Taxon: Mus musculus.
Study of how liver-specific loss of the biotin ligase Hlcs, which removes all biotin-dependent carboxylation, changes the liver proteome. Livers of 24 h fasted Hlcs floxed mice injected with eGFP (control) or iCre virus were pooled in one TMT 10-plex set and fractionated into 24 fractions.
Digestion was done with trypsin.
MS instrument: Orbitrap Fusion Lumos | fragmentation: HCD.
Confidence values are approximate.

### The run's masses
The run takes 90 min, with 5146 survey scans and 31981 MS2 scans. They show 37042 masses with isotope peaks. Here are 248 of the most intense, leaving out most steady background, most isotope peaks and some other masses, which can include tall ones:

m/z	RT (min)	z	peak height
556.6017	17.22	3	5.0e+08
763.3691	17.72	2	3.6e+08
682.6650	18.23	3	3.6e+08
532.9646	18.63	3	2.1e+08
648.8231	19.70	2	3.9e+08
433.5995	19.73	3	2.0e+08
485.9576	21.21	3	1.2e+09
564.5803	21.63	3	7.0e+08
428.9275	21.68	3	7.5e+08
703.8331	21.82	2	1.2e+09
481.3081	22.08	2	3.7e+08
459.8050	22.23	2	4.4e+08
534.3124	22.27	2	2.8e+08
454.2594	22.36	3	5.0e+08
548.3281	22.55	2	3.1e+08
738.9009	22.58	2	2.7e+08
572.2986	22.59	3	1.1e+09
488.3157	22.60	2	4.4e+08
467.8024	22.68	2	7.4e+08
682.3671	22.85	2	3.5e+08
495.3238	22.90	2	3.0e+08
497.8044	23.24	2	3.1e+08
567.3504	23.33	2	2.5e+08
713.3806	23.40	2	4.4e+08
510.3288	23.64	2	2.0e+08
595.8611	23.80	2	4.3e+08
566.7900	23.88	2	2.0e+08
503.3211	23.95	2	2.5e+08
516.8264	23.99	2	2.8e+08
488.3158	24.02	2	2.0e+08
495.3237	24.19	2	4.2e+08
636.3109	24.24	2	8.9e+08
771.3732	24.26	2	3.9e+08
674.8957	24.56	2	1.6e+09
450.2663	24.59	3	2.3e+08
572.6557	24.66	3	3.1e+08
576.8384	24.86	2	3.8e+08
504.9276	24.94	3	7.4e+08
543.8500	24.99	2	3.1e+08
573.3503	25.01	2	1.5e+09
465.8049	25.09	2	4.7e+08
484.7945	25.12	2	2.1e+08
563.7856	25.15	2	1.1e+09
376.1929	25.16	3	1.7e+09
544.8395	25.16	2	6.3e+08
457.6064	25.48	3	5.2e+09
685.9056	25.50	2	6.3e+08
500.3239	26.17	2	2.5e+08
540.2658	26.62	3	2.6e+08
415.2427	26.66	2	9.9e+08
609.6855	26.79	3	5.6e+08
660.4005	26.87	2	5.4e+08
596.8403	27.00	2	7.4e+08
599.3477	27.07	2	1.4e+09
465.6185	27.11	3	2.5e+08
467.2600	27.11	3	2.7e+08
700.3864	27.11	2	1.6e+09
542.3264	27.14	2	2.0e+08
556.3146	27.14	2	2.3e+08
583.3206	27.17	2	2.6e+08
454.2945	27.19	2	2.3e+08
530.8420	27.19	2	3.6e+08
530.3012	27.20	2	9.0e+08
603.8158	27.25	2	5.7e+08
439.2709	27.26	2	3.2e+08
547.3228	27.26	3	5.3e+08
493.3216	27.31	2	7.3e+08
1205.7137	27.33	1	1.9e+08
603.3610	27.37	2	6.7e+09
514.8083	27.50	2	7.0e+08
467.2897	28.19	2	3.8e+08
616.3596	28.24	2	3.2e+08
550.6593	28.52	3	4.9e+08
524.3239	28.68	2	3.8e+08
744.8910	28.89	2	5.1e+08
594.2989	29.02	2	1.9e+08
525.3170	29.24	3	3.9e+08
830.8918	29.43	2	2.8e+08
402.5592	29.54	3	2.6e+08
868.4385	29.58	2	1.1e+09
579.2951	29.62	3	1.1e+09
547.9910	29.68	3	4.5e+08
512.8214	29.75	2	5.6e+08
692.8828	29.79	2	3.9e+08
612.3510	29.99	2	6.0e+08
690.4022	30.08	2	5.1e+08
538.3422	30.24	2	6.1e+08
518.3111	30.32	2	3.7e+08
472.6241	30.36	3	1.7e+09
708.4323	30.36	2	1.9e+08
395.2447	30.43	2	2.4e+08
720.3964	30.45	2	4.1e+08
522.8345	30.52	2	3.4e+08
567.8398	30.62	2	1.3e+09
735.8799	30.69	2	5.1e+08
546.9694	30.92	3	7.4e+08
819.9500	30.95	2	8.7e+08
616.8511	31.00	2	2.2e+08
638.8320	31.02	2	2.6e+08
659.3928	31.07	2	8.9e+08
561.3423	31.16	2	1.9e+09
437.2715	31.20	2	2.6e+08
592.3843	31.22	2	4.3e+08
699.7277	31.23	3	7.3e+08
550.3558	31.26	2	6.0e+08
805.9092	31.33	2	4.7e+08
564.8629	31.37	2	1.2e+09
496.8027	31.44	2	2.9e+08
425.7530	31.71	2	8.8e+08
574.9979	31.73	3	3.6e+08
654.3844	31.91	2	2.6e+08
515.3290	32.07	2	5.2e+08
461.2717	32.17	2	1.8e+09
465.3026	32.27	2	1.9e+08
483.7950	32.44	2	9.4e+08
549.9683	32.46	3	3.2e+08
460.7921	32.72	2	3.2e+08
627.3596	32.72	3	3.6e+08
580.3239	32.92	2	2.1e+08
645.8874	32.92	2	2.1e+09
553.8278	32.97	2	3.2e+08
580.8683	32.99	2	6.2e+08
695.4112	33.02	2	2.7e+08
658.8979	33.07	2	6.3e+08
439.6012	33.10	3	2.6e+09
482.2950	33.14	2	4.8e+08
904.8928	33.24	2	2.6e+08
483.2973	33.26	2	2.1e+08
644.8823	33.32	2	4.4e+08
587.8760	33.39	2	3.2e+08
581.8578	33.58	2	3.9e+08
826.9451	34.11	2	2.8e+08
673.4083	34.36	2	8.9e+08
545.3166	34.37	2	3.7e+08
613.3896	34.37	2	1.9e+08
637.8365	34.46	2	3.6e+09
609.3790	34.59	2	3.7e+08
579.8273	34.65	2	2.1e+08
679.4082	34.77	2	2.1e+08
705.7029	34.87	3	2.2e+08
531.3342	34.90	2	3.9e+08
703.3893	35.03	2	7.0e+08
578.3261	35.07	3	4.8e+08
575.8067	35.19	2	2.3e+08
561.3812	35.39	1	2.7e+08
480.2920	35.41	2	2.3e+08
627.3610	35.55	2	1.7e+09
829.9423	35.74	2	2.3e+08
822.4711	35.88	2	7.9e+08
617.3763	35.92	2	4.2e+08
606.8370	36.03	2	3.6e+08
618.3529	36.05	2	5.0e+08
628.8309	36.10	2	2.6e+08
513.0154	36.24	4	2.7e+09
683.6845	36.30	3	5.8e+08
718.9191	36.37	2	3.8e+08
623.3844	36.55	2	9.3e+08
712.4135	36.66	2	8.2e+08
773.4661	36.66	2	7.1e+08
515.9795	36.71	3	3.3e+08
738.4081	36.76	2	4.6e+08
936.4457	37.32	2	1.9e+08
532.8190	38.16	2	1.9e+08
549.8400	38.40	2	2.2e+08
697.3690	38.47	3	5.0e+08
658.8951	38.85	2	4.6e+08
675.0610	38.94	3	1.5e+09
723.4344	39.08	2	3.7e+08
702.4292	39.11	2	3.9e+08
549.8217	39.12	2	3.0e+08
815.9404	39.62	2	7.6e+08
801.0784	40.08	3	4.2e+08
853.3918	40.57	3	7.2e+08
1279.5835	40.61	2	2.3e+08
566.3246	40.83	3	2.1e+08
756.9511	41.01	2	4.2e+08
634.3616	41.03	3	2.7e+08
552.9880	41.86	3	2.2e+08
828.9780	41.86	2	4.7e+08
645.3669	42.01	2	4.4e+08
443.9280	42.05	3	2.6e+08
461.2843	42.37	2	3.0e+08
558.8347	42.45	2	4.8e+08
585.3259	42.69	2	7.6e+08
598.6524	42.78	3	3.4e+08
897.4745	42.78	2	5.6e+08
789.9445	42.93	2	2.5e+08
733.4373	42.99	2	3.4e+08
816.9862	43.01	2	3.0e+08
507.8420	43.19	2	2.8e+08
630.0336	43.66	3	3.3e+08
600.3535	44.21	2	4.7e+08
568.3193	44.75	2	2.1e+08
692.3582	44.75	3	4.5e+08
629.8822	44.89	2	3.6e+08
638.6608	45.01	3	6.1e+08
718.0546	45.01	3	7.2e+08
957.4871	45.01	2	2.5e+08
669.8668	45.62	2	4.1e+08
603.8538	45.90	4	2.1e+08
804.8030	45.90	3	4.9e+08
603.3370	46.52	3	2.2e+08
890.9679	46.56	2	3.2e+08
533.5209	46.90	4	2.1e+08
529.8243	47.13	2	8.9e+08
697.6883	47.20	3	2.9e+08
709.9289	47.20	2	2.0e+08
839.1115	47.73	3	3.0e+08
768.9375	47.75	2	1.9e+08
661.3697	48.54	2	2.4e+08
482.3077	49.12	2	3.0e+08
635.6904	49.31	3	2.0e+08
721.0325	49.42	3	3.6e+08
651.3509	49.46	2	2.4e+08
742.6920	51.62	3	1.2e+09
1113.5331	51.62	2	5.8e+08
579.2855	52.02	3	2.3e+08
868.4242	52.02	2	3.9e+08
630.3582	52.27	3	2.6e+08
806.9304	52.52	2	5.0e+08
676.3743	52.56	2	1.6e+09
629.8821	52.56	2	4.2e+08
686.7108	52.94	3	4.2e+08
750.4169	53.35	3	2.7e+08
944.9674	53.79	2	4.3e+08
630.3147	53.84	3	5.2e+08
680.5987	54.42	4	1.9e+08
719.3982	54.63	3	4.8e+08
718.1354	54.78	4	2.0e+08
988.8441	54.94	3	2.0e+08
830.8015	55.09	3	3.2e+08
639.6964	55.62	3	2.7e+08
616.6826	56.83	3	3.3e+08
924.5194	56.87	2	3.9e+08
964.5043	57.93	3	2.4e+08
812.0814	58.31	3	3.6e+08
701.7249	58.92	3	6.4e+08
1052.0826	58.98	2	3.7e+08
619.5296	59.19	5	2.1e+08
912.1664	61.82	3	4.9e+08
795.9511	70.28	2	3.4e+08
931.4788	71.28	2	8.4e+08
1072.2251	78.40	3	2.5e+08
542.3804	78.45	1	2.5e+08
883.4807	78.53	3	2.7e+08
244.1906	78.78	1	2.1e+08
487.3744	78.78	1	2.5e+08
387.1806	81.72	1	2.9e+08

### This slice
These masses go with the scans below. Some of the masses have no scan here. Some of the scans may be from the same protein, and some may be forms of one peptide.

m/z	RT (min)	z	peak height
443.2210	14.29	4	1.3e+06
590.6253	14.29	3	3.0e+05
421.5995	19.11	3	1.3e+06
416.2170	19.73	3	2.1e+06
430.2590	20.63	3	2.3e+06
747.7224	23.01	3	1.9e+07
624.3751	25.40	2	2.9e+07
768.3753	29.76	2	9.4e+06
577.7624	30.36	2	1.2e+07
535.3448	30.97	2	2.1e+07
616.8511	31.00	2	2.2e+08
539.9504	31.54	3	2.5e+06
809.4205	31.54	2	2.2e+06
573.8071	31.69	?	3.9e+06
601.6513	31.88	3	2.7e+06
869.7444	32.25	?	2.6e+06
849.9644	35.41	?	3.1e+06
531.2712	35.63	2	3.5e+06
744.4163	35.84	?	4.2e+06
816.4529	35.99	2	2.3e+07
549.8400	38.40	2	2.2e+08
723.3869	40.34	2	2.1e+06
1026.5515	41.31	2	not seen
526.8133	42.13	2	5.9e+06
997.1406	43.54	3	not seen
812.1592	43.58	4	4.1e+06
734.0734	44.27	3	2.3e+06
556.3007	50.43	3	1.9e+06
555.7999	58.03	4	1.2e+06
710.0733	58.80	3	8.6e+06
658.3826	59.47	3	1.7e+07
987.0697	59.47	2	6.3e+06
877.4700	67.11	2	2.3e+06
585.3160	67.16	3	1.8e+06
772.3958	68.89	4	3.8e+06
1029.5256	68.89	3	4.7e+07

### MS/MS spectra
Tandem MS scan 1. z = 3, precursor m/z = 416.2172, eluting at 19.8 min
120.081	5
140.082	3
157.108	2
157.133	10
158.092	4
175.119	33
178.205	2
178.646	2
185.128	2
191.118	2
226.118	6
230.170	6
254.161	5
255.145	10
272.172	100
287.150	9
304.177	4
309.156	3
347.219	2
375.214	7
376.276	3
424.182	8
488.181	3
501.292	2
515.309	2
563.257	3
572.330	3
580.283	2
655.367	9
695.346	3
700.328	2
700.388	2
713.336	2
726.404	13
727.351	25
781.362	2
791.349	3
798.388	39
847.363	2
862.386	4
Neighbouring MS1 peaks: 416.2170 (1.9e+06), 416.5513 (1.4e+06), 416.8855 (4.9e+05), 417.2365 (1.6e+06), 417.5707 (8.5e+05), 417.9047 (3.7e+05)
Fragment annotation: 175.12 y1 +R, 272.17 y2 +P, 185.13 b2 +LA, 157.11 y1-H2O, 158.09 y1-NH3, 254.16 y2-H2O, 255.15 y2-NH3, 695.35 y6-CH4SO, 157.13 a2, 226.12 PQ internal, 304.18 FR internal, 375.21 AFR internal, 488.18 PQM[+15.9949]D internal, 120.08 immonium F
Plausible peptides: {"LAFRPQM[+15.9949]DPR": "about even, 40%"}

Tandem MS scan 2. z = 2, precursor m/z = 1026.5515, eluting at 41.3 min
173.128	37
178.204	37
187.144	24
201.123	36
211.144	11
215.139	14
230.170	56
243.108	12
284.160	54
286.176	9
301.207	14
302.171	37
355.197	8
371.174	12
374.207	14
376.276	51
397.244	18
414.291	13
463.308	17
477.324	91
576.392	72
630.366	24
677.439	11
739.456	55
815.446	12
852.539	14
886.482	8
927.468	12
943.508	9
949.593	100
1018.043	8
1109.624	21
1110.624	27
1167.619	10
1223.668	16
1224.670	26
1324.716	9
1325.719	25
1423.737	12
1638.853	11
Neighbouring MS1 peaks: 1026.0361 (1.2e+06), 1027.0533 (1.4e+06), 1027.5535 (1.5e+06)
Fragment annotation: 376.28 y1 +K[+229.1629], 477.32 y2 +T, 576.39 y3 +V, 739.46 y4 +Y, 852.54 y5 +L, 949.59 y6 +P, 1109.62 y7 +C[+57.0215], 1223.67 y8 +N, 1324.72 y9 +T, 201.12 b2 +SI, 302.17 b3 +T, 284.16 b3-H2O, 397.24 b4-H2O, 173.13 a2, 1018.04 p-NH3++, 187.14 IT-CO internal, 211.14 PL internal, 215.14 IT internal, 243.11 NQ internal, 286.18 TIA internal, 371.17 C[+57.0215]PL internal, 374.21 PLY internal, 230.17 whole tag, 1110.62 y7 isotope
Plausible peptides: {"SITIANQTNC[+57.0215]PLYVTK[+229.1629]": "almost certain, 99%"}

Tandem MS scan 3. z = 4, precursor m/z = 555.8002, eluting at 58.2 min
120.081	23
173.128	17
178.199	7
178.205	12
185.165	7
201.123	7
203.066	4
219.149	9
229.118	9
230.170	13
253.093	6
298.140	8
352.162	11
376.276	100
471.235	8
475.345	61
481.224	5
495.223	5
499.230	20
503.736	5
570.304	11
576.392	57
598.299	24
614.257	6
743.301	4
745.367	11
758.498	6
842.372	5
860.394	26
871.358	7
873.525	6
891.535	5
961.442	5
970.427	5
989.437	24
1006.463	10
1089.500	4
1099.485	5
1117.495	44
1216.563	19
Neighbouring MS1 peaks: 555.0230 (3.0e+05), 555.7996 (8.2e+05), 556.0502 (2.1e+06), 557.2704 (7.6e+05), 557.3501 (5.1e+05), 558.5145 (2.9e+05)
Fragment annotation: 376.28 y1 +K[+229.1629], 475.35 y2 +V, 576.39 y3 +T, 891.54 y6 +DSL, 499.23 b4, 598.30 b5 +V, 745.37 b6 +F, 860.39 b7 +D, 989.44 b8 +E, 495.22 b8++, 1117.50 b9 +Q, 1216.56 b10 +V, 758.50 y5-H2O, 873.53 y6-H2O, 481.22 b4-H2O, 1099.49 b9-H2O, 219.15 a2, 471.24 a4, 570.30 a5, 961.44 a8, 1089.50 a9, 173.13 SL-CO internal, 201.12 SL internal, 203.07 DS internal, 229.12 ID internal, 253.09 DH internal, 352.16 VDH internal, 120.08 immonium F, 230.17 whole tag
Plausible peptides: {"FVDHVFDEQVIDSLTVK[+229.1629]": "almost certain, 99%"}

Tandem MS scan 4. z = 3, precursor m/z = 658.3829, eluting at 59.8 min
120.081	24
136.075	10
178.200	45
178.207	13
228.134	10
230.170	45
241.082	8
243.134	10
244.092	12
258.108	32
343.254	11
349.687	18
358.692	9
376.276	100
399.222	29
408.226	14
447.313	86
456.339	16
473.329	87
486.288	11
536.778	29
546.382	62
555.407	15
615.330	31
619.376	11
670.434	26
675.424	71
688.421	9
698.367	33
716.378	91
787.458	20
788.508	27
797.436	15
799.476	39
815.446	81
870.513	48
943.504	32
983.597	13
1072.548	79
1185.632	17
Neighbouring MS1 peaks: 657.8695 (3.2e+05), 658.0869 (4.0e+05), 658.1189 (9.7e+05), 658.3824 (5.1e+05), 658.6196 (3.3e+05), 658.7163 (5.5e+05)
Fragment annotation: 376.28 y1 +K[+229.1629], 447.31 y2 +A, 546.38 y3 +V, 675.42 y4 +E, 788.51 y5 +L, 486.29 b3 +[+229.1629]-QGA, 615.33 b4 +E, 716.38 b5 +T, 815.45 b6 +V, 943.50 b7 +Q, 1072.55 b8 +E, 1185.63 b9 +L, 698.37 b5-H2O, 797.44 b6-H2O, 228.13 VQ internal, 243.13 EL internal, 258.11 QE internal, 230.17 whole tag
Plausible peptides: {"[+229.1629]-QGAETVQELLEVAK[+229.1629]": "almost certain, 99%"}

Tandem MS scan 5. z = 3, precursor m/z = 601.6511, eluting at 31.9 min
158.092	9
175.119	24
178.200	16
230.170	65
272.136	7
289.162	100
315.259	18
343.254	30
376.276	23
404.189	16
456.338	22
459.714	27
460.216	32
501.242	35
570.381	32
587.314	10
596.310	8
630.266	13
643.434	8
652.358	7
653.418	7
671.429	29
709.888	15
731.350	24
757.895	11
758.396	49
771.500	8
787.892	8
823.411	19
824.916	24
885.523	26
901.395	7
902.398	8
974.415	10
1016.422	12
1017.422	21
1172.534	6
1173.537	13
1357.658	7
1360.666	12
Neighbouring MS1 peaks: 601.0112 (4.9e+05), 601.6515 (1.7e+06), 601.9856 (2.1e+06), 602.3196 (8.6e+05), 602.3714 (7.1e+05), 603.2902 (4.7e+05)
Fragment annotation: 175.12 y1 +R, 289.16 y3 +GG, 404.19 y4 +N[+0.9840], 501.24 y5 +P, 758.40 y7 +TR, 459.71 y8++ +C[+57.0215], 343.25 b1 +[+229.1629]-I, 456.34 b2 +L, 570.38 b3 +N, 671.43 b4 +T, 885.52 b6 +VD, 757.90 b11++, 158.09 y1-NH3, 272.14 y3-NH3, 901.40 y8-NH3, 1016.42 y9-NH3, 653.42 b4-H2O, 315.26 a1, 643.43 a4, 230.17 whole tag
Plausible peptides: {"[+229.1629]-ILNTVDC[+57.0215]TRPN[+0.9840]GGR": "almost certain, 99%"}

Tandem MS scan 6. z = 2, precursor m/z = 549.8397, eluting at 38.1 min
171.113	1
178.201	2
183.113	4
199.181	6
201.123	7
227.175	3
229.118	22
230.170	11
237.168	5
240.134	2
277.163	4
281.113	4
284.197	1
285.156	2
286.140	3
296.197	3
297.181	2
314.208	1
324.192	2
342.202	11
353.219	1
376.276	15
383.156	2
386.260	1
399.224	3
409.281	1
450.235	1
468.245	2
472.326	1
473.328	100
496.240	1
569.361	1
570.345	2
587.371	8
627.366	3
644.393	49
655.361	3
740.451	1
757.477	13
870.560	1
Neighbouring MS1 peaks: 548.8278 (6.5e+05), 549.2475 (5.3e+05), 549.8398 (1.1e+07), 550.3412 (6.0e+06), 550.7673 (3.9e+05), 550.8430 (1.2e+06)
Fragment annotation: 376.28 y1 +K[+229.1629], 473.33 y2 +P, 587.37 y3 +N, 644.39 y4 +G, 757.48 y5 +L, 870.56 y6 +L, 229.12 b2 +LD, 342.20 b3 +L, 569.36 y3-H2O, 570.35 y3-NH3, 627.37 y4-NH3, 740.45 y5-NH3, 324.19 b3-H2O, 201.12 a2, 314.21 a3, 171.11 LG internal, 199.18 LL-CO internal, 227.18 LL internal, 284.20 LLG internal, 285.16 LGN internal, 399.22 DLLG internal, 230.17 whole tag
Plausible peptides: {"LDLLGNPK[+229.1629]": "almost certain, 99%"}

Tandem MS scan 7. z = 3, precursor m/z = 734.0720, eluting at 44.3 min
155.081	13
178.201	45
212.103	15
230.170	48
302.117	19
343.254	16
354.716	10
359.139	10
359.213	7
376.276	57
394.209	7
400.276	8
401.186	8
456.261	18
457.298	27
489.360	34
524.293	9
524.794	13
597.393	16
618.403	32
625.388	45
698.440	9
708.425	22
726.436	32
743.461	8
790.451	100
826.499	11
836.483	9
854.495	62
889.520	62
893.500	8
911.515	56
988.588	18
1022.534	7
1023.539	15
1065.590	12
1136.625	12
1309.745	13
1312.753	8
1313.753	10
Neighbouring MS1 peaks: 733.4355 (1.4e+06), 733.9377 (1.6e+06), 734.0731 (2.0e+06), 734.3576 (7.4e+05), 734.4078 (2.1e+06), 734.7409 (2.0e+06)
Fragment annotation: 376.28 y1 +K[+229.1629], 489.36 y2 +L, 618.40 y3 +E, 790.45 y5 +GD, 889.52 y6 +V, 988.59 y7 +V, 343.25 b1 +[+229.1629]-I, 400.28 b2 +G, 457.30 b3 +G, 625.39 b5 +PA, 726.44 b6 +T, 854.50 b7 +Q, 911.52 b8 +G, 1065.59 b10 +PG, 708.43 b6-H2O, 836.48 b7-H2O, 893.50 b8-H2O, 597.39 a5, 698.44 a6, 826.50 a7, 155.08 GP internal, 212.10 GGP internal, 302.12 PGM[+15.9949] internal, 359.14 GPGM[+15.9949] internal, 401.19 PGM[+15.9949]V internal, 230.17 whole tag
Plausible peptides: {"[+229.1629]-IGGPATQGPGM[+15.9949]VVGDELK[+229.1629]": "highly likely, 95%"}

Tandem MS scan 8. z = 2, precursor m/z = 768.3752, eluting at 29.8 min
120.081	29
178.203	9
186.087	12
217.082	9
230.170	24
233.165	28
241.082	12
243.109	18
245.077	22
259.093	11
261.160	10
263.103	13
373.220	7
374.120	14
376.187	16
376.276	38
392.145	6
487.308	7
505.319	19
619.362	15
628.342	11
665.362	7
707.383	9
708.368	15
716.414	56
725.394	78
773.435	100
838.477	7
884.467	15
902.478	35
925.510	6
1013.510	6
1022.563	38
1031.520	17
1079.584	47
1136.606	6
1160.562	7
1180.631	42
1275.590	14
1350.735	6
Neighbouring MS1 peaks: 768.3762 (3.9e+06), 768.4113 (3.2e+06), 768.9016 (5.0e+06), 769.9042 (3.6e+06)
Fragment annotation: 376.28 y1 +K[+229.1629], 505.32 y2 +E, 619.36 y3 +N, 716.41 y4 +P, 773.44 y5 +G, 902.48 y6 +E, 1031.52 y7 +E, 1160.56 y8 +E, 1275.59 y9 +D, 261.16 b2 +LF, 376.19 b3 +D, 487.31 y2-H2O, 884.47 y6-H2O, 1013.51 y7-H2O, 233.17 a2, 217.08 DE-CO internal, 241.08 EE-H2O internal, 245.08 DE internal, 259.09 EE internal, 263.10 FD internal, 374.12 DEE internal, 392.15 FDE internal, 120.08 immonium F, 230.17 whole tag
Plausible peptides: {"LFDEEEGPNEK[+229.1629]": "almost certain, 99%"}

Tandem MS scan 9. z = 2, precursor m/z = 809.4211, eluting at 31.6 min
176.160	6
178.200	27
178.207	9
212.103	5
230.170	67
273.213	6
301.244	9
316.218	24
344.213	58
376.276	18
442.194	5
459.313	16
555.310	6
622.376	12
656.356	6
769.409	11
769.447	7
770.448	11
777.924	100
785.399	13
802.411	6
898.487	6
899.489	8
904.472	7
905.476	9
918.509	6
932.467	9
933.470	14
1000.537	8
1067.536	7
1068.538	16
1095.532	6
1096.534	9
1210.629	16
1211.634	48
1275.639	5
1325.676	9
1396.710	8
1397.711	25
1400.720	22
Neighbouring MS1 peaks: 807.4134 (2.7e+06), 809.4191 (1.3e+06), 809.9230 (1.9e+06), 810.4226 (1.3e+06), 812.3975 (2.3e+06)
Fragment annotation: 376.28 y1 +K[+229.1629], 344.21 b1 +[+229.1629]-N, 555.31 b3 +PN, 656.36 b4 +T, 785.40 b5 +E, 932.47 b6 +F, 1095.53 b7 +Y, 459.31 y2-CH4SO, 622.38 y3-CH4SO, 769.45 y4-CH4SO, 898.49 y5-CH4SO, 1210.63 y8-CH4SO, 316.22 a1, 904.47 a6, 1067.54 a7, 442.19 PNTE internal, 230.17 whole tag
Plausible peptides: {"[+229.1629]-NPNTEFYM[+15.9949]K[+229.1629]": "almost certain, 99%"}

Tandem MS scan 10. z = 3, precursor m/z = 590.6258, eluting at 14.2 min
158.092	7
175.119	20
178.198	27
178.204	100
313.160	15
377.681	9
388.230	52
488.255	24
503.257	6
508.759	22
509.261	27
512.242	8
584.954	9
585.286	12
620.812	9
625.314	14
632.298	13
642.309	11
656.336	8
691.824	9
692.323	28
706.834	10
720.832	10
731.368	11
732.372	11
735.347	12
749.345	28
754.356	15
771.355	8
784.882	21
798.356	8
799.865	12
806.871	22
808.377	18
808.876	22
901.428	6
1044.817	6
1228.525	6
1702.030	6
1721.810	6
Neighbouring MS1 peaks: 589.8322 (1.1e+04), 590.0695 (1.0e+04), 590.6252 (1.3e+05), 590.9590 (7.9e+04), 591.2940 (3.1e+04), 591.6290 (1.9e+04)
Fragment annotation: 175.12 y1 +R, 388.23 y4 +GGV, 503.26 y5 +D, 632.30 y6 +E, 731.37 y7 +V, 508.76 y9++ +ER, 488.26 b2 +[+229.1629]-EE, 625.31 b3 +H, 313.16 b3++, 754.36 b4 +E, 377.68 b4++, 691.82 b9++, 158.09 y1-NH3, 584.95 p-NH3+++, 509.26 y9++ isotope, 585.29 p-NH3+++ isotope
Plausible peptides: {"[+229.1629]-EEHEERVEDGGVR": "almost certain, 99%"}

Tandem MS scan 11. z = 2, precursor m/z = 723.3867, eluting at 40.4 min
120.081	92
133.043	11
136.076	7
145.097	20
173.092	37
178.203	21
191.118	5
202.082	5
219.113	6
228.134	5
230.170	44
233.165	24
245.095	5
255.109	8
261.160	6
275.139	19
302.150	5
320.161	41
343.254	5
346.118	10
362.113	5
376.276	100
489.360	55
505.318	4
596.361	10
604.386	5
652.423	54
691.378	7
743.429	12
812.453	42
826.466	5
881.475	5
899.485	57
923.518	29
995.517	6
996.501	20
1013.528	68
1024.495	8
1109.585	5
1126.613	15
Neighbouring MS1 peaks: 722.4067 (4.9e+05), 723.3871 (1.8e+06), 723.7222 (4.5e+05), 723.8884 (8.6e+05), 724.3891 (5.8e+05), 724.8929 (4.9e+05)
Fragment annotation: 376.28 y1 +K[+229.1629], 489.36 y2 +I, 652.42 y3 +Y, 812.45 y4 +C[+57.0215], 899.49 y5 +S, 1013.53 y6 +N, 1126.61 y7 +I, 173.09 b2 +TA, 320.16 b3 +F, 881.48 y5-H2O, 995.52 y6-H2O, 996.50 y6-NH3, 1109.59 y7-NH3, 302.15 b3-H2O, 145.10 a2, 191.12 AF-CO internal, 202.08 NS internal, 219.11 AF internal, 228.13 IN internal, 233.17 FI-CO internal, 261.16 FI internal, 362.11 NSC[+57.0215] internal, 120.08 immonium F, 133.04 immonium C(cam), 136.08 immonium Y, 230.17 whole tag
Plausible peptides: {"TAFINSC[+57.0215]YIK[+229.1629]": "almost certain, 99%"}

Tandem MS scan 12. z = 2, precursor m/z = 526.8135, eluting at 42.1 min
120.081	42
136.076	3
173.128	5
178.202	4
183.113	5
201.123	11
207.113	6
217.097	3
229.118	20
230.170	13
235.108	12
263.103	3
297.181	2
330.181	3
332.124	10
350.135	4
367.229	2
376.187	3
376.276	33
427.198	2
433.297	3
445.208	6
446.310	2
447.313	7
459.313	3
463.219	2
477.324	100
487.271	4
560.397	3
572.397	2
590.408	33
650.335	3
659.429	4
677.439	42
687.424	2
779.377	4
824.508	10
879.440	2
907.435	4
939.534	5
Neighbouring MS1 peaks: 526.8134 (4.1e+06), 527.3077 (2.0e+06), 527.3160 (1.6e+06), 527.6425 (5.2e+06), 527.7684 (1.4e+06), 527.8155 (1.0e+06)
Fragment annotation: 376.28 y1 +K[+229.1629], 477.32 y2 +T, 590.41 y3 +I, 677.44 y4 +S, 824.51 y5 +F, 939.53 y6 +D, 229.12 b2 +LD, 376.19 b3 +F, 463.22 b4 +S, 459.31 y2-H2O, 572.40 y3-H2O, 659.43 y4-H2O, 445.21 b4-H2O, 201.12 a2, 207.11 FS-CO internal, 217.10 FS-H2O internal, 235.11 FS internal, 263.10 DF internal, 332.12 DFS-H2O internal, 350.14 DFS internal, 120.08 immonium F, 230.17 whole tag
Plausible peptides: {"LDFSITK[+229.1629]": "almost certain, 99%"}

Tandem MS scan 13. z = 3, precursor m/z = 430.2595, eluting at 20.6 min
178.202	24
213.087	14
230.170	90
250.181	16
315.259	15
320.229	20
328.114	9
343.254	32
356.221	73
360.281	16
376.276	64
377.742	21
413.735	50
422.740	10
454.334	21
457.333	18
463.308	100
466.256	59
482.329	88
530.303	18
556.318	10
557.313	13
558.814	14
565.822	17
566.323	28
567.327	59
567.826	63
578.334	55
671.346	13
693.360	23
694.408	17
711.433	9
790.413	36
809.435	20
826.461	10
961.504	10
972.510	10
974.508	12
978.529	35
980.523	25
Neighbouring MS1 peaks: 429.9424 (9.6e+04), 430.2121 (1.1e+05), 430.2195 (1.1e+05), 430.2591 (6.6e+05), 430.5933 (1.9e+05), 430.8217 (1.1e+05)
Fragment annotation: 376.28 y1 +K[+229.1629], 463.31 y2 +S, 578.33 y3 +D, 693.36 y4 +D, 790.41 y5 +P, 343.25 b1 +[+229.1629]-L, 250.18 b2++ +R, 711.43 b4 +PD, 356.22 b4++, 826.46 b5 +D, 413.74 b5++, 482.33 b2-NH3, 694.41 b4-NH3, 809.44 b5-NH3, 315.26 a1, 213.09 PD internal, 328.11 PDD internal, 230.17 whole tag
Plausible peptides: {"[+229.1629]-LRPDDSK[+229.1629]": "almost certain, 99%"}

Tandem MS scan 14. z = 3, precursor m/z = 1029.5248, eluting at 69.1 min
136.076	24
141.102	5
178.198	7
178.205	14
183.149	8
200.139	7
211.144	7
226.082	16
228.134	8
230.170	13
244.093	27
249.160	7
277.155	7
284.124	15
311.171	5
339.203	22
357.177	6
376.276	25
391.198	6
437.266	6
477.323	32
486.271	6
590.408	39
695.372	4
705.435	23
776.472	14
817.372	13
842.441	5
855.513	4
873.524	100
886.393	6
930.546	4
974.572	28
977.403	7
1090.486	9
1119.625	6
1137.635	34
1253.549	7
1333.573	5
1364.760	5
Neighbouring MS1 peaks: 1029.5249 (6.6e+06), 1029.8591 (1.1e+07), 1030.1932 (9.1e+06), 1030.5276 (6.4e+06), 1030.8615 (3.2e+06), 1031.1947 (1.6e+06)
Fragment annotation: 376.28 y1 +K[+229.1629], 477.32 y2 +T, 590.41 y3 +L, 705.44 y4 +D, 776.47 y5 +A, 873.52 y6 +P, 437.27 y6++, 974.57 y7 +T, 1137.64 y8 +Y, 1364.76 y10 +NI, 244.09 b2 +EN, 357.18 b3 +I, 695.37 b6 +PLQ, 842.44 b7 +F, 1333.57 b11, 855.51 y6-H2O, 1119.63 y8-H2O, 226.08 b2-H2O, 183.15 IP-CO internal, 200.14 NI-CO internal, 211.14 IP internal, 228.13 NI internal, 249.16 LY-CO internal, 277.16 LY internal, 284.12 PAD internal, 339.20 PLQ internal, 391.20 YLN internal, 486.27 PLQF internal, 136.08 immonium Y, 230.17 whole tag
Plausible peptides: {"ENIPLQFSEDC[+57.0215]LYLNIYTPADLTK[+229.1629]": "almost certain, 99%"}

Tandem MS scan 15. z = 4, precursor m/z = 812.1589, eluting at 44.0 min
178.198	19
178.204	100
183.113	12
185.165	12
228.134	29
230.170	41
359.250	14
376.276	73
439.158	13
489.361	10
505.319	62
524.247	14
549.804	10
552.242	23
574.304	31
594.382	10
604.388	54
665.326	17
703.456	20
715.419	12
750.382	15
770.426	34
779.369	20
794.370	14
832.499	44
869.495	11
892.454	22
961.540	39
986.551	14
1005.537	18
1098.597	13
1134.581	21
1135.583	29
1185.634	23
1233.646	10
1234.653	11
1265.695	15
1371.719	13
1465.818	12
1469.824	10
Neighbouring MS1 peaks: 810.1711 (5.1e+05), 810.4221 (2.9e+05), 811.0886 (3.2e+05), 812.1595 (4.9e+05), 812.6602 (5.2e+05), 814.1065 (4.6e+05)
Fragment annotation: 376.28 y1 +K[+229.1629], 505.32 y2 +E, 604.39 y3 +V, 703.46 y4 +V, 832.50 y5 +E, 961.54 y6 +E, 1098.60 y7 +H, 549.80 y7++, 1185.63 y8 +S, 750.38 y11++ +ENA, 228.13 b3 +AGV, 779.37 b8, 892.45 b9 +L, 1005.54 b10 +I, 1134.58 b11 +E, 1233.65 b12 +V, 359.25 y1-NH3, 439.16 ADDH internal, 230.17 whole tag, 1135.58 b11 isotope, 1234.65 b12 isotope
Plausible peptides: {"AGVLADDHLIEVNGENVENASHEEVVEK[+229.1629]": "almost certain, 99%"}

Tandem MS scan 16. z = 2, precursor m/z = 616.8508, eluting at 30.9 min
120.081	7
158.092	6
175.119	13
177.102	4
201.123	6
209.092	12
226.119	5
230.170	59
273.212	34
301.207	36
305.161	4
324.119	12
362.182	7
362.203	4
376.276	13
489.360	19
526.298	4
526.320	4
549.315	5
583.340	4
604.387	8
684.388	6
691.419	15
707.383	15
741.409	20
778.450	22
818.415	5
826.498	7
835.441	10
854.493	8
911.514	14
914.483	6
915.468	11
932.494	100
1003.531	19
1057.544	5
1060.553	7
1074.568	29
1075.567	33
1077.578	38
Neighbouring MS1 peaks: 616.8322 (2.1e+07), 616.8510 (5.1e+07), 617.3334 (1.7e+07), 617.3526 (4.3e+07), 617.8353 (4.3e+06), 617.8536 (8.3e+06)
Fragment annotation: 175.12 y1 +R, 549.32 y5, 707.38 y7 +GT, 835.44 y8 +Q, 932.49 y9 +P, 301.21 b1 +[+229.1629]-A, 526.32 b3 +PQ, 583.34 b4 +G, 684.39 b5 +T, 741.41 b6 +G, 854.49 b7 +L, 911.51 b8 +G, 158.09 y1-NH3, 305.16 y2-NH3, 362.18 y3-NH3, 818.42 y8-NH3, 914.48 y9-H2O, 915.47 y9-NH3, 273.21 a1, 826.50 a7, 226.12 PQ internal, 120.08 immonium F, 230.17 whole tag
Plausible peptides: {"[+229.1629]-APQGTGLGFR": "almost certain, 99%"}

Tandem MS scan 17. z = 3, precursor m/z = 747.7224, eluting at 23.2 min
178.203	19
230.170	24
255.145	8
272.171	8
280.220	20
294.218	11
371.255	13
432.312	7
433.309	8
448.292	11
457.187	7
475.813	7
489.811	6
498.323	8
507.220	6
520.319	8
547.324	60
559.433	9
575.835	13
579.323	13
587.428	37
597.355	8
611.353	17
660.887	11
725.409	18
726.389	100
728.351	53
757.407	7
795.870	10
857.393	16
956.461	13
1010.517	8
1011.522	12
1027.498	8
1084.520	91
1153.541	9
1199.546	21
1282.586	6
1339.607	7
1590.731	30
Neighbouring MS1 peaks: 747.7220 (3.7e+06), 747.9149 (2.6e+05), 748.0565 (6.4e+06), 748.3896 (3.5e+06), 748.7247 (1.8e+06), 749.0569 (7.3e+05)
Fragment annotation: 272.17 y2 +PR, 728.35 y6, 857.39 y7 +E, 956.46 y8 +V, 1027.50 y9 +A, 1084.52 y10 +G, 1199.55 y11 +N[+0.9840], 587.43 b1 +[+229.1629]-K[+229.1629], 294.22 b1++, 371.26 b3++ +PG, 448.29 b5++ +PG, 579.32 b7++ +M[+15.9949]N[+0.9840], 757.41 b11++, 255.15 y2-NH3, 1282.59 y12-CH4SO, 1339.61 y13-CH4SO, 1590.73 y16-CH4SO, 559.43 a1, 726.39 p-CH4SO+++, 457.19 PC[+57.0215]AQ internal, 230.17 whole tag
Plausible peptides: {"[+229.1629]-K[+229.1629]PGPGM[+15.9949]N[+0.9840]GAVEPC[+57.0215]AQPR": "highly likely, 95%"}

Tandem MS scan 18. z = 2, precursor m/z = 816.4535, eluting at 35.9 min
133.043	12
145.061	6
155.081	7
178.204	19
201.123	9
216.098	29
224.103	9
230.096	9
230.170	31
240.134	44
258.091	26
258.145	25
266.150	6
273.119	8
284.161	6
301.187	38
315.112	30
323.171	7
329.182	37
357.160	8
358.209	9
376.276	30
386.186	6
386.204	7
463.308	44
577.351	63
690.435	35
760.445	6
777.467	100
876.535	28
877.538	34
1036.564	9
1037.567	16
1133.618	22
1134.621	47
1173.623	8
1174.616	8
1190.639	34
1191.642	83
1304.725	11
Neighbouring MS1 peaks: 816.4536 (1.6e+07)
Fragment annotation: 376.28 y1 +K[+229.1629], 463.31 y2 +S, 577.35 y3 +N, 690.44 y4 +L, 777.47 y5 +S, 876.54 y6 +V, 1036.56 y7 +C[+57.0215], 1133.62 y8 +P, 1190.64 y9 +G, 201.12 b2 +IS, 258.15 b3 +G, 329.18 b4 +A, 760.45 y5-NH3, 1173.62 y9-NH3, 240.13 b3-H2O, 301.19 a4, 145.06 SG internal, 155.08 GP internal, 216.10 SGA internal, 230.10 PC[+57.0215]-CO internal, 258.09 PC[+57.0215] internal, 315.11 GPC[+57.0215] internal, 357.16 PC[+57.0215]V internal, 133.04 immonium C(cam), 230.17 whole tag
Plausible peptides: {"ISGAIGPC[+57.0215]VSLNSK[+229.1629]": "almost certain, 99%"}

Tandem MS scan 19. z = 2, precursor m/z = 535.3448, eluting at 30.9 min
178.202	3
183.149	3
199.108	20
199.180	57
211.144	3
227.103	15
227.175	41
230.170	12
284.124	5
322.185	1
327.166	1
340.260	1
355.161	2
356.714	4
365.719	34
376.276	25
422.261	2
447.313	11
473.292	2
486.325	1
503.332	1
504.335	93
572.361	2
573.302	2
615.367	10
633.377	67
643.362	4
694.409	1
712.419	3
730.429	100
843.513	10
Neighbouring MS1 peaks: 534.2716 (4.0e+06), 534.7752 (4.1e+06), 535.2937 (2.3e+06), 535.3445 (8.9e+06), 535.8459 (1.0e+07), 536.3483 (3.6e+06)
Fragment annotation: 376.28 y1 +K[+229.1629], 447.31 y2 +A, 504.34 y3 +G, 633.38 y4 +E, 730.43 y5 +P, 365.72 y5++, 843.51 y6 +L, 422.26 y6++, 227.18 b2 +II, 340.26 b3 +L, 694.41 b7, 486.33 y3-H2O, 615.37 y4-H2O, 712.42 y5-H2O, 356.71 y5-H2O++, 199.18 a2, 183.15 LP-CO internal, 199.11 PE-CO internal, 211.14 LP internal, 227.10 PE internal, 284.12 PEG internal, 355.16 PEGA internal, 230.17 whole tag
Plausible peptides: {"IILPEGAK[+229.1629]": "almost certain, 99%"}

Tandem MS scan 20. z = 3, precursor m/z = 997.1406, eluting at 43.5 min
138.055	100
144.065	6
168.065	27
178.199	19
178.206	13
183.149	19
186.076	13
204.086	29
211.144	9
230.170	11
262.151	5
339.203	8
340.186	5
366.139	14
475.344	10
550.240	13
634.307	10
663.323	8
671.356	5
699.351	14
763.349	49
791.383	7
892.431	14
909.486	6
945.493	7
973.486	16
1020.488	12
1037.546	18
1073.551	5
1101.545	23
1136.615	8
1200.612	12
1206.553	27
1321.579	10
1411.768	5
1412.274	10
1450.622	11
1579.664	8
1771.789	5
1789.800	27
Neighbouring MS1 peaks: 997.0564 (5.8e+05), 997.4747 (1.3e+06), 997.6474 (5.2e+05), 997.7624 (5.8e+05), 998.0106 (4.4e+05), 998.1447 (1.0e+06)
Fragment annotation: 262.15 y2 +SR, 550.24 y4 +C[+57.0215]Q, 663.32 y5 +I, 791.38 y6 +Q, 892.43 y7 +T, 1020.49 y8 +Q, 1206.55 y10 +GE, 1321.58 y11 +D, 1450.62 y12 +E, 1579.66 y13 +E, 1789.80 y15 +PL, 634.31 b4, 763.35 b5 +E, 973.49 b7 +PI, 1101.55 b8 +Q, 1200.61 b9 +V, 1771.79 y15-H2O, 699.35 b5-CH4SO, 909.49 b7-CH4SO, 1037.55 b8-CH4SO, 1136.62 b9-CH4SO, 945.49 a7, 1073.55 a8, 183.15 PI-CO internal, 211.14 PI internal, 339.20 PIQ internal, 340.19 EPI internal, 230.17 whole tag
Plausible peptides: {"[+229.1629]-AEGM[+15.9949]EPIQVPLEEDGEQTQIC[+57.0215]QSR": "almost certain, 99%"}

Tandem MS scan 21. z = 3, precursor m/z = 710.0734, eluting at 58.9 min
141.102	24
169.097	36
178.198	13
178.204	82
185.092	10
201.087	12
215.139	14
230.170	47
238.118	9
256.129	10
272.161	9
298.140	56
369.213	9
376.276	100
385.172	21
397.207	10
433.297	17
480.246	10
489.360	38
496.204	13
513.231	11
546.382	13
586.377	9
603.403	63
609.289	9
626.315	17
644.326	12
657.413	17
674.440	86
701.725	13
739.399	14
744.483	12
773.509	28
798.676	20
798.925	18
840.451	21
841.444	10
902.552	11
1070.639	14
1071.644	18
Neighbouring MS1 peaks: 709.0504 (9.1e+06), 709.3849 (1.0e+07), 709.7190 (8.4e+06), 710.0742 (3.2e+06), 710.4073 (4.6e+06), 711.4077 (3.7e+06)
Fragment annotation: 376.28 y1 +K[+229.1629], 489.36 y2 +L, 603.40 y3 +N, 674.44 y4 +A, 773.51 y5 +V, 902.55 y6 +E, 1070.64 y8 +PA, 644.33 b6, 586.38 y3-NH3, 657.41 y4-NH3, 513.23 b5-H2O, 626.32 b6-H2O, 739.40 b7-H2O, 840.45 b8-H2O, 141.10 PA-CO internal, 169.10 PA internal, 185.09 SP internal, 201.09 AE internal, 215.14 TL internal, 238.12 SPA-H2O internal, 256.13 SPA internal, 298.14 PAE internal, 369.21 LSPA internal, 385.17 SPAE internal, 397.21 PAEV internal, 230.17 whole tag, 1071.64 y8 isotope
Plausible peptides: {"QTAETLLTLSPAEVANLK[+229.1629]": "highly likely, 90%"}

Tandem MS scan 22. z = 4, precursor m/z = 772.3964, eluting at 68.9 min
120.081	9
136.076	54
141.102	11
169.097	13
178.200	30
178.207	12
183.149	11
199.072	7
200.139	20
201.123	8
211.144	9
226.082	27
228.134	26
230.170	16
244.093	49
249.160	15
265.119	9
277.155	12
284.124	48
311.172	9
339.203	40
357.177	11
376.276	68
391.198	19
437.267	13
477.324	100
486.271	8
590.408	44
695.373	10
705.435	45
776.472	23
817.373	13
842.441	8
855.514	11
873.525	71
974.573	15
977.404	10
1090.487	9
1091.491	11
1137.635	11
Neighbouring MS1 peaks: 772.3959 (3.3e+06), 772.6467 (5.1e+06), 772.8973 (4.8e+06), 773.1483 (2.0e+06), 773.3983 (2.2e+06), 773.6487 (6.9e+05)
The same neutral mass as scan 14, in a different charge state and at about the same time. Recurring here: scan 14's y2, y3, y4, y5, y6, y6++, y7 and y8.
Fragment annotation: 376.28 y1 +K[+229.1629], 477.32 y2 +T, 590.41 y3 +L, 705.44 y4 +D, 776.47 y5 +A, 873.53 y6 +P, 437.27 y6++, 974.57 y7 +T, 1137.64 y8 +Y, 244.09 b2 +EN, 357.18 b3 +I, 695.37 b6 +PLQ, 842.44 b7 +F, 855.51 y6-H2O, 226.08 b2-H2O, 141.10 PA-CO internal, 169.10 PA internal, 183.15 IP-CO internal, 200.14 NI-CO internal, 211.14 IP internal, 228.13 NI internal, 249.16 LY-CO internal, 265.12 YT internal, 277.16 LY internal, 284.12 PAD internal, 339.20 PLQ internal, 391.20 YLN internal, 486.27 PLQF internal, 120.08 immonium F, 136.08 immonium Y, 230.17 whole tag
Plausible peptides: {"ENIPLQFSEDC[+57.0215]LYLNIYTPADLTK[+229.1629]": "almost certain, 99%"}

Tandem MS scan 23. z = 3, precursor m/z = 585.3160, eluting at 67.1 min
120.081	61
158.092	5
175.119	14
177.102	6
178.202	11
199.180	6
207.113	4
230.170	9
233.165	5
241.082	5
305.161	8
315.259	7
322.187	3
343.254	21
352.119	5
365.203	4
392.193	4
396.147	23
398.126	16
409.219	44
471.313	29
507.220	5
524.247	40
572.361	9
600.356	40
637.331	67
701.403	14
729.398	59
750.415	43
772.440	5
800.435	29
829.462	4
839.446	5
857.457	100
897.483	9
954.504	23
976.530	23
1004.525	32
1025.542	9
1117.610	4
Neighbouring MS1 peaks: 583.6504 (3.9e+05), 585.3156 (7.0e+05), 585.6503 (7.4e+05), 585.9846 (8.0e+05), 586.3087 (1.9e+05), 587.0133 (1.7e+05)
Fragment annotation: 175.12 y1 +R, 322.19 y2 +F, 409.22 y3 +S, 524.25 y4 +D, 637.33 y5 +I, 750.42 y6 +L, 897.48 y7 +F, 954.50 y8 +G, 1025.54 y9 +A, 343.25 b1 +[+229.1629]-I, 471.31 b2 +Q, 600.36 b3 +E, 729.40 b4 +E, 800.44 b5 +A, 857.46 b6 +G, 1004.53 b7 +F, 1117.61 b8 +L, 158.09 y1-NH3, 305.16 y2-NH3, 392.19 y3-NH3, 507.22 y4-NH3, 839.45 b6-H2O, 315.26 a1, 572.36 a3, 701.40 a4, 772.44 a5, 829.46 a6, 976.53 a7, 120.08 immonium F, 230.17 whole tag
Plausible peptides: {"[+229.1629]-IQEEAGFLIDSFR": "almost certain, 99%"}

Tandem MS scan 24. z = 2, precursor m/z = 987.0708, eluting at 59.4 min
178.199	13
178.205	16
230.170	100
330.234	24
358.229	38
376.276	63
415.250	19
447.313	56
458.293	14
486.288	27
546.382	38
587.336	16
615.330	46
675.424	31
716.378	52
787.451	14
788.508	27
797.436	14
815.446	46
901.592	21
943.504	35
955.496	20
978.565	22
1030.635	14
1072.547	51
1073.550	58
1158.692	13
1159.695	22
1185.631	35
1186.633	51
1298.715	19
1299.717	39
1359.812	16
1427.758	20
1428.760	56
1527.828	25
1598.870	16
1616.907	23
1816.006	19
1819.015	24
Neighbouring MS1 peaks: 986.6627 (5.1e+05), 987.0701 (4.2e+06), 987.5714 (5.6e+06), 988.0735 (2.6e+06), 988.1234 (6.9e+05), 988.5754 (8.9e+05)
The same neutral mass as scan 4, in a different charge state and at about the same time. Shared peaks include scan 4's b7, b8, b9, y1, y2, y3, y4 and y5.
Fragment annotation: 376.28 y1 +K[+229.1629], 447.31 y2 +A, 546.38 y3 +V, 675.42 y4 +E, 788.51 y5 +L, 901.59 y6 +L, 1030.64 y7 +E, 1158.69 y8 +Q, 358.23 b1 +[+229.1629]-Q, 415.25 b2 +G, 486.29 b3 +A, 615.33 b4 +E, 716.38 b5 +T, 815.45 b6 +V, 943.50 b7 +Q, 1072.55 b8 +E, 1185.63 b9 +L, 1298.72 b10 +L, 1427.76 b11 +E, 1598.87 y13-NH3, 797.44 b6-H2O, 330.23 a1, 458.29 a3, 587.34 a4, 787.45 a6, 978.57 p-NH3++, 230.17 whole tag, 1073.55 b8 isotope
Plausible peptides: {"[+229.1629]-QGAETVQELLEVAK[+229.1629]": "almost certain, 99%"}

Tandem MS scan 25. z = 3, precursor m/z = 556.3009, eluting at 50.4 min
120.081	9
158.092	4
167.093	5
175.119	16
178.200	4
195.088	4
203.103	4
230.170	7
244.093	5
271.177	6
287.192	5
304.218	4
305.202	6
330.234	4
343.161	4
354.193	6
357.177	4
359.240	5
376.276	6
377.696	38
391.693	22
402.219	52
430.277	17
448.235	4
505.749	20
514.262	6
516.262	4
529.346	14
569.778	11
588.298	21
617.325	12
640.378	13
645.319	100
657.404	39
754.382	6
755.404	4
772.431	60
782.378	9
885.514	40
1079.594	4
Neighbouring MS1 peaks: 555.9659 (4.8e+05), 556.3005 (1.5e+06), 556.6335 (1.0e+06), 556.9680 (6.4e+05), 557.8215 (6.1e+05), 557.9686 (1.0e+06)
Fragment annotation: 175.12 y1 +R, 359.24 y3 +AL, 430.28 y4 +A, 529.35 y5 +V, 657.40 y6 +Q, 772.43 y7 +D, 885.51 y8 +L, 1079.59 y10 +GH, 287.19 b1 +[+229.1629]-G, 402.22 b2 +N[+0.9840], 588.30 b3 +W, 645.32 b4 +G, 782.38 b5 +H, 391.69 b5++, 448.24 b6++ +L, 505.75 b7++ +D, 569.78 b8++ +Q, 158.09 y1-NH3, 271.18 y2-NH3, 640.38 y6-NH3, 755.40 y7-NH3, 617.33 a4, 754.38 a5, 167.09 GH-CO internal, 195.09 GH internal, 244.09 DQ internal, 343.16 DQV internal, 357.18 LDQ internal, 230.17 whole tag
Plausible peptides: {"[+229.1629]-GN[+0.9840]WGHLDQVAALR": "almost certain, 99%"}

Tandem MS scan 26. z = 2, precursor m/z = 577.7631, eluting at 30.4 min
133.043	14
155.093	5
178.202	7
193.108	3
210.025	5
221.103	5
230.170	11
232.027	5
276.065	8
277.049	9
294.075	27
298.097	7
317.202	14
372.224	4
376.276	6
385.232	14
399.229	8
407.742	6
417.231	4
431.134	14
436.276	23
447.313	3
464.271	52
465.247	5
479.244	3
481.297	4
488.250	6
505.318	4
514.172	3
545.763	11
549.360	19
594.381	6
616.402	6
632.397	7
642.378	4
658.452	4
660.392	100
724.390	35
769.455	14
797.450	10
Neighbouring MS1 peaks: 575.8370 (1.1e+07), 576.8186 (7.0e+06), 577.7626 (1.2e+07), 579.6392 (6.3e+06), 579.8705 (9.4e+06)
Fragment annotation: 294.08 y2 +C[+57.0215]D, 431.13 y3 +H, 317.20 b1 +[+229.1629]-S, 464.27 b2 +F, 724.39 b4 +LM[+15.9949], 276.07 y2-H2O, 514.17 y4-CH4SO, 660.39 b4-CH4SO, 797.45 b5-CH4SO, 436.28 a2, 549.36 a3, 545.76 p-CH4SO++, 133.04 immonium C(cam), 230.17 whole tag
Plausible peptides: {"[+229.1629]-SFLM[+15.9949]HC[+57.0215]D": "almost certain, 98%"}

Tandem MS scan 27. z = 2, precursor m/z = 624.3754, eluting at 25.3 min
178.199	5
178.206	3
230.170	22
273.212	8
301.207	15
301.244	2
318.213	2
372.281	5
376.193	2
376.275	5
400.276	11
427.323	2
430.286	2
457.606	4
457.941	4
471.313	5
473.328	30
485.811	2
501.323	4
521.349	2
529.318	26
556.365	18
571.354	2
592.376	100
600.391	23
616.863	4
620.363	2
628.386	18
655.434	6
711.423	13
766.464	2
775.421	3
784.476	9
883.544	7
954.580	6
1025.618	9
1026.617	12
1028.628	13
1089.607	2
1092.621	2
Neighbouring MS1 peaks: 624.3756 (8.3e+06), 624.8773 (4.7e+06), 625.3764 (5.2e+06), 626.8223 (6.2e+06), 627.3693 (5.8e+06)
Fragment annotation: 376.28 y1 +K[+229.1629], 473.33 y2 +P, 620.36 y3 +M[+15.9949], 301.21 b1 +[+229.1629]-A, 400.28 b2 +V, 529.32 b3 +E, 628.39 b4 +V, 775.42 b5 +M[+15.9949], 556.37 y3-CH4SO, 655.43 y4-CH4SO, 784.48 y5-CH4SO, 883.54 y6-CH4SO, 711.42 b5-CH4SO, 273.21 a1, 372.28 a2, 501.32 a3, 600.39 a4, 592.38 p-CH4SO++, 230.17 whole tag
Plausible peptides: {"[+229.1629]-AVEVM[+15.9949]PK[+229.1629]": "almost certain, 99%"}

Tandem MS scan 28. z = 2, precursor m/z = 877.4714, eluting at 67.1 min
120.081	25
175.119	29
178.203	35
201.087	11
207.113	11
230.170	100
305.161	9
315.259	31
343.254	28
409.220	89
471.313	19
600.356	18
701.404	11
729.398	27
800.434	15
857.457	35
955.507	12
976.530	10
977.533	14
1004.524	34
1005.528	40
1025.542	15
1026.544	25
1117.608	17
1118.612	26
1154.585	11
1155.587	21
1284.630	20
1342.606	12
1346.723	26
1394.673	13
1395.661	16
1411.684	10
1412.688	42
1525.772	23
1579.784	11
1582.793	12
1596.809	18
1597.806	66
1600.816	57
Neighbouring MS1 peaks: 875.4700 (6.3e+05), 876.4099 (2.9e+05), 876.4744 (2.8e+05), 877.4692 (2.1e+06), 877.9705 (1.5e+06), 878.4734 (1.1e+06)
The same neutral mass as scan 23, in a different charge state and at about the same time. Shared peaks include scan 23's b4, b5, b6, b7, b8, y1, y3 and y9.
Fragment annotation: 175.12 y1 +R, 409.22 y3 +SF, 1025.54 y9, 1154.59 y10 +E, 1411.68 y12 +QE, 343.25 b1 +[+229.1629]-I, 471.31 b2 +Q, 600.36 b3 +E, 729.40 b4 +E, 800.43 b5 +A, 857.46 b6 +G, 1004.52 b7 +F, 1117.61 b8 +L, 305.16 y2-NH3, 315.26 a1, 701.40 a4, 976.53 a7, 201.09 EA internal, 120.08 immonium F, 230.17 whole tag, 1005.53 b7 isotope
Plausible peptides: {"[+229.1629]-IQEEAGFLIDSFR": "almost certain, 99%"}

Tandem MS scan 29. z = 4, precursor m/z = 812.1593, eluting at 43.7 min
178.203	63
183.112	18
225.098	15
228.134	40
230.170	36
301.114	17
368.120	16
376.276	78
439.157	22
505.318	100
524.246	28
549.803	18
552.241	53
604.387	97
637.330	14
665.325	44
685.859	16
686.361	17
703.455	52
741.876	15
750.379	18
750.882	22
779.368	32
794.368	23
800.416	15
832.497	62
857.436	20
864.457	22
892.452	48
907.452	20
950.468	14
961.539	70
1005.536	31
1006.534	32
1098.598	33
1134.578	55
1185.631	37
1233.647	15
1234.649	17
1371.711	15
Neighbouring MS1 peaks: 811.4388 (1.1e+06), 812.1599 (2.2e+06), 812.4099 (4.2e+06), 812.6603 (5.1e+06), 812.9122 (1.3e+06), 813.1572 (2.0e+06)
Same precursor as scan 15 and at about the same time. Recurring here: scan 15's y3, y4, y5, y6, y7, y7++, y8 and y11++.
Fragment annotation: 376.28 y1 +K[+229.1629], 505.32 y2 +E, 604.39 y3 +V, 703.46 y4 +V, 832.50 y5 +E, 961.54 y6 +E, 1098.60 y7 +H, 549.80 y7++, 1185.63 y8 +S, 685.86 y10++ +NA, 750.38 y11++ +E, 228.13 b3 +AGV, 779.37 b8, 892.45 b9 +L, 1005.54 b10 +I, 1134.58 b11 +E, 1233.65 b12 +V, 864.46 a9, 225.10 SH internal, 301.11 NGE internal, 368.12 DDH internal, 439.16 ADDH internal, 230.17 whole tag, 686.36 y10++ isotope, 750.88 y11++ isotope, 1006.53 b10 isotope, 1234.65 b12 isotope
Plausible peptides: {"AGVLADDHLIEVNGENVENASHEEVVEK[+229.1629]": "almost certain, 99%"}

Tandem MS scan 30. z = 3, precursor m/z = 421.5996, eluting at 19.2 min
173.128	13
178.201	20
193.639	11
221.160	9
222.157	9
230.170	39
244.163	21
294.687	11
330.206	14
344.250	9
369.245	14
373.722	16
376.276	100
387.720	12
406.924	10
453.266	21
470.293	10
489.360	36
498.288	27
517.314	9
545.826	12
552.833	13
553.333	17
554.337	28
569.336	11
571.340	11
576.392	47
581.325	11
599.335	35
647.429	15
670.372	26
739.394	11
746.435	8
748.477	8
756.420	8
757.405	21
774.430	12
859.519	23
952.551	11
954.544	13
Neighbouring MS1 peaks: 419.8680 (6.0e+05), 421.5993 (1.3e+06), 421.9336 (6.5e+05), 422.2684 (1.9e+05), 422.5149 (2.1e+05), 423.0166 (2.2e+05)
Fragment annotation: 376.28 y1 +K[+229.1629], 489.36 y2 +L, 576.39 y3 +S, 647.43 y4 +A, 748.48 y5 +T, 193.64 b1++ +[+229.1629]-R, 774.43 b5, 387.72 b5++, 498.29 b2-NH3, 599.34 b3-NH3, 670.37 b4-NH3, 756.42 b5-H2O, 757.41 b5-NH3, 746.44 a5, 230.17 whole tag
Plausible peptides: {"[+229.1629]-RETASLK[+229.1629]": "almost certain, 99%"}

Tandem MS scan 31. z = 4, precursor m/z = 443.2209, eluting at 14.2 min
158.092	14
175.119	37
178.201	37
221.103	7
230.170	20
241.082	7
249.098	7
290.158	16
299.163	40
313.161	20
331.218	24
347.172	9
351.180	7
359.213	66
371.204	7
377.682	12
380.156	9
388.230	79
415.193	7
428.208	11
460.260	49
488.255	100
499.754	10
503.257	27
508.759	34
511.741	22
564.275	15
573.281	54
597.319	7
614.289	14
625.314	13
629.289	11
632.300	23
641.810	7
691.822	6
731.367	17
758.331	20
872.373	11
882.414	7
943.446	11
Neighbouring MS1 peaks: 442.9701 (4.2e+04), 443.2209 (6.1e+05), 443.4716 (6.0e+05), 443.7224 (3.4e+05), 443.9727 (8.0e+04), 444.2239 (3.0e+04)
Same neutral mass as scan 10, at another charge and at about the same time. The peaks in common include scan 10's b4++, b9++, y1, y4, y5, y6, y7 and y9++.
Fragment annotation: 175.12 y1 +R, 388.23 y4 +GGV, 503.26 y5 +D, 632.30 y6 +E, 731.37 y7 +V, 508.76 y9++ +ER, 573.28 y10++ +E, 641.81 y11++ +H, 428.21 y11+++, 359.21 b1 +[+229.1629]-E, 488.26 b2 +E, 625.31 b3 +H, 313.16 b3++, 377.68 b4++ +E, 347.17 b6+++ +ER, 691.82 b9++ +VED, 158.09 y1-NH3, 371.20 y4-NH3, 614.29 y6-H2O, 499.75 y9-H2O++, 564.28 y10-H2O++, 511.74 b6-NH3++, 331.22 a1, 460.26 a2, 597.32 a3, 415.19 EER internal, 230.17 whole tag
Plausible peptides: {"[+229.1629]-EEHEERVEDGGVR": "almost certain, 99%"}

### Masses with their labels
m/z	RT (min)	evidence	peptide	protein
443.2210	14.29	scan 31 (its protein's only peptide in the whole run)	[+229.1629]-EEHEERVEDGGVR	Slc4a1ap (rests on one peptide)
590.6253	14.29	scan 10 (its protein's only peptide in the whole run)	[+229.1629]-EEHEERVEDGGVR	Slc4a1ap (rests on one peptide)
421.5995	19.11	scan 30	[+229.1629]-RETASLK[+229.1629]	Pdzk1
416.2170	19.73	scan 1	LAFRPQM[+15.9949]DPR (only a guess)	Selenoo, if the peptide is right
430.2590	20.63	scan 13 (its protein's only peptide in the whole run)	[+229.1629]-LRPDDSK[+229.1629]	Itgb3 (rests on one peptide)
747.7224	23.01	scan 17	[+229.1629]-K[+229.1629]PGPGM[+15.9949]N[+0.9840]GAVEPC[+57.0215]AQPR	Pdzk1
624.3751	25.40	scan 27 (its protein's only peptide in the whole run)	[+229.1629]-AVEVM[+15.9949]PK[+229.1629]	Gsn (rests on one peptide)
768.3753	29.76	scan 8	LFDEEEGPNEK[+229.1629]	Htatsf1
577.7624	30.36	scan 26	[+229.1629]-SFLM[+15.9949]HC[+57.0215]D	Cmah
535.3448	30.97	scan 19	IILPEGAK[+229.1629]	Rpn1
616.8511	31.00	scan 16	[+229.1629]-APQGTGLGFR	Ahsg
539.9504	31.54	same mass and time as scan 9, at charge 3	[+229.1629]-NPNTEFYM[+15.9949]K[+229.1629]	Cyp2a4 (or a close relative)
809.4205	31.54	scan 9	[+229.1629]-NPNTEFYM[+15.9949]K[+229.1629]	Cyp2a4 (or a close relative)
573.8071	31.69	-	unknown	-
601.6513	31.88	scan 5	[+229.1629]-ILNTVDC[+57.0215]TRPN[+0.9840]GGR	Cmah
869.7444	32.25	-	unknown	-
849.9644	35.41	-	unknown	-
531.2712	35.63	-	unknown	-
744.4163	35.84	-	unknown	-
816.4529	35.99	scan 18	ISGAIGPC[+57.0215]VSLNSK[+229.1629]	Sec23a
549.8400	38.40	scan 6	LDLLGNPK[+229.1629]	Ces1d
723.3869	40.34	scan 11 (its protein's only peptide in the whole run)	TAFINSC[+57.0215]YIK[+229.1629]	Mrpl44 (rests on one peptide)
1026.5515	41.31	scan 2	SITIANQTNC[+57.0215]PLYVTK[+229.1629]	Dpysl2
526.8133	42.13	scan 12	LDFSITK[+229.1629]	Rpn1
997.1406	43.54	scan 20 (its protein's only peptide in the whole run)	[+229.1629]-AEGM[+15.9949]EPIQVPLEEDGEQTQIC[+57.0215]QSR	Mocos (rests on one peptide)
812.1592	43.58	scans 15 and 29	AGVLADDHLIEVNGENVENASHEEVVEK[+229.1629]	Pdzk1
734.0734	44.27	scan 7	[+229.1629]-IGGPATQGPGM[+15.9949]VVGDELK[+229.1629]	Sec23a
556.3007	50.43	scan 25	[+229.1629]-GN[+0.9840]WGHLDQVAALR	Ces1d
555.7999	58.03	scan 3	FVDHVFDEQVIDSLTVK[+229.1629]	Rpn1
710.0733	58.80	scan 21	QTAETLLTLSPAEVANLK[+229.1629]	Cmah
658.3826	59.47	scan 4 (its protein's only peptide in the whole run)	[+229.1629]-QGAETVQELLEVAK[+229.1629]	Entpd5 (rests on one peptide)
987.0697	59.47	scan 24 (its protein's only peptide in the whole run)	[+229.1629]-QGAETVQELLEVAK[+229.1629]	Entpd5 (rests on one peptide)
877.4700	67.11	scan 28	[+229.1629]-IQEEAGFLIDSFR	Cyp2a4 (or a close relative)
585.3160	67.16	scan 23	[+229.1629]-IQEEAGFLIDSFR	Cyp2a4 (or a close relative)
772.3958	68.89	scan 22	ENIPLQFSEDC[+57.0215]LYLNIYTPADLTK[+229.1629]	Ces1d
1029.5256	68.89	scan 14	ENIPLQFSEDC[+57.0215]LYLNIYTPADLTK[+229.1629]	Ces1d

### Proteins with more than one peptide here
- Scans 3, 12 and 19: 3 peptides of Dolichyl-diphosphooligosaccharide--protein glycosyltransferase subunit 1 (Rpn1, Q91YQ5). These scans cover residues 356-380 and 460-466 of its 608 residues.
- Scans 5, 21 and 26: 3 peptides of Cytidine monophosphate-N-acetylneuraminic acid hydroxylase (Cmah, Q61419). These scans cover residues 6-23, 282-295 and 571-577 of its 577 residues.
- Scans 6, 14, 22 and 25: 3 peptides of Carboxylesterase 1D (Ces1d, Q8VCT4). These scans cover residues 106-129, 187-199 and 305-312 of its 565 residues.
- Scans 7 and 18: 2 peptides of Protein transport protein Sec23A (Sec23a, Q01405). These scans cover residues 290-307 and 416-429 of its 765 residues.
- Scans 9, 23 and 28: 2 peptides of Cytochrome P450 2A4 (Cyp2a4, P15392). These scans cover residues 149-161 and 281-289 of its 494 residues. Each could also come from a close relative.
- Scans 15, 17, 29 and 30: 3 peptides of Na(+)/H(+) exchange regulatory cofactor NHE-RF3 (Pdzk1, Q9JIL4). These scans cover residues 118-134, 172-199 and 229-235 of its 519 residues.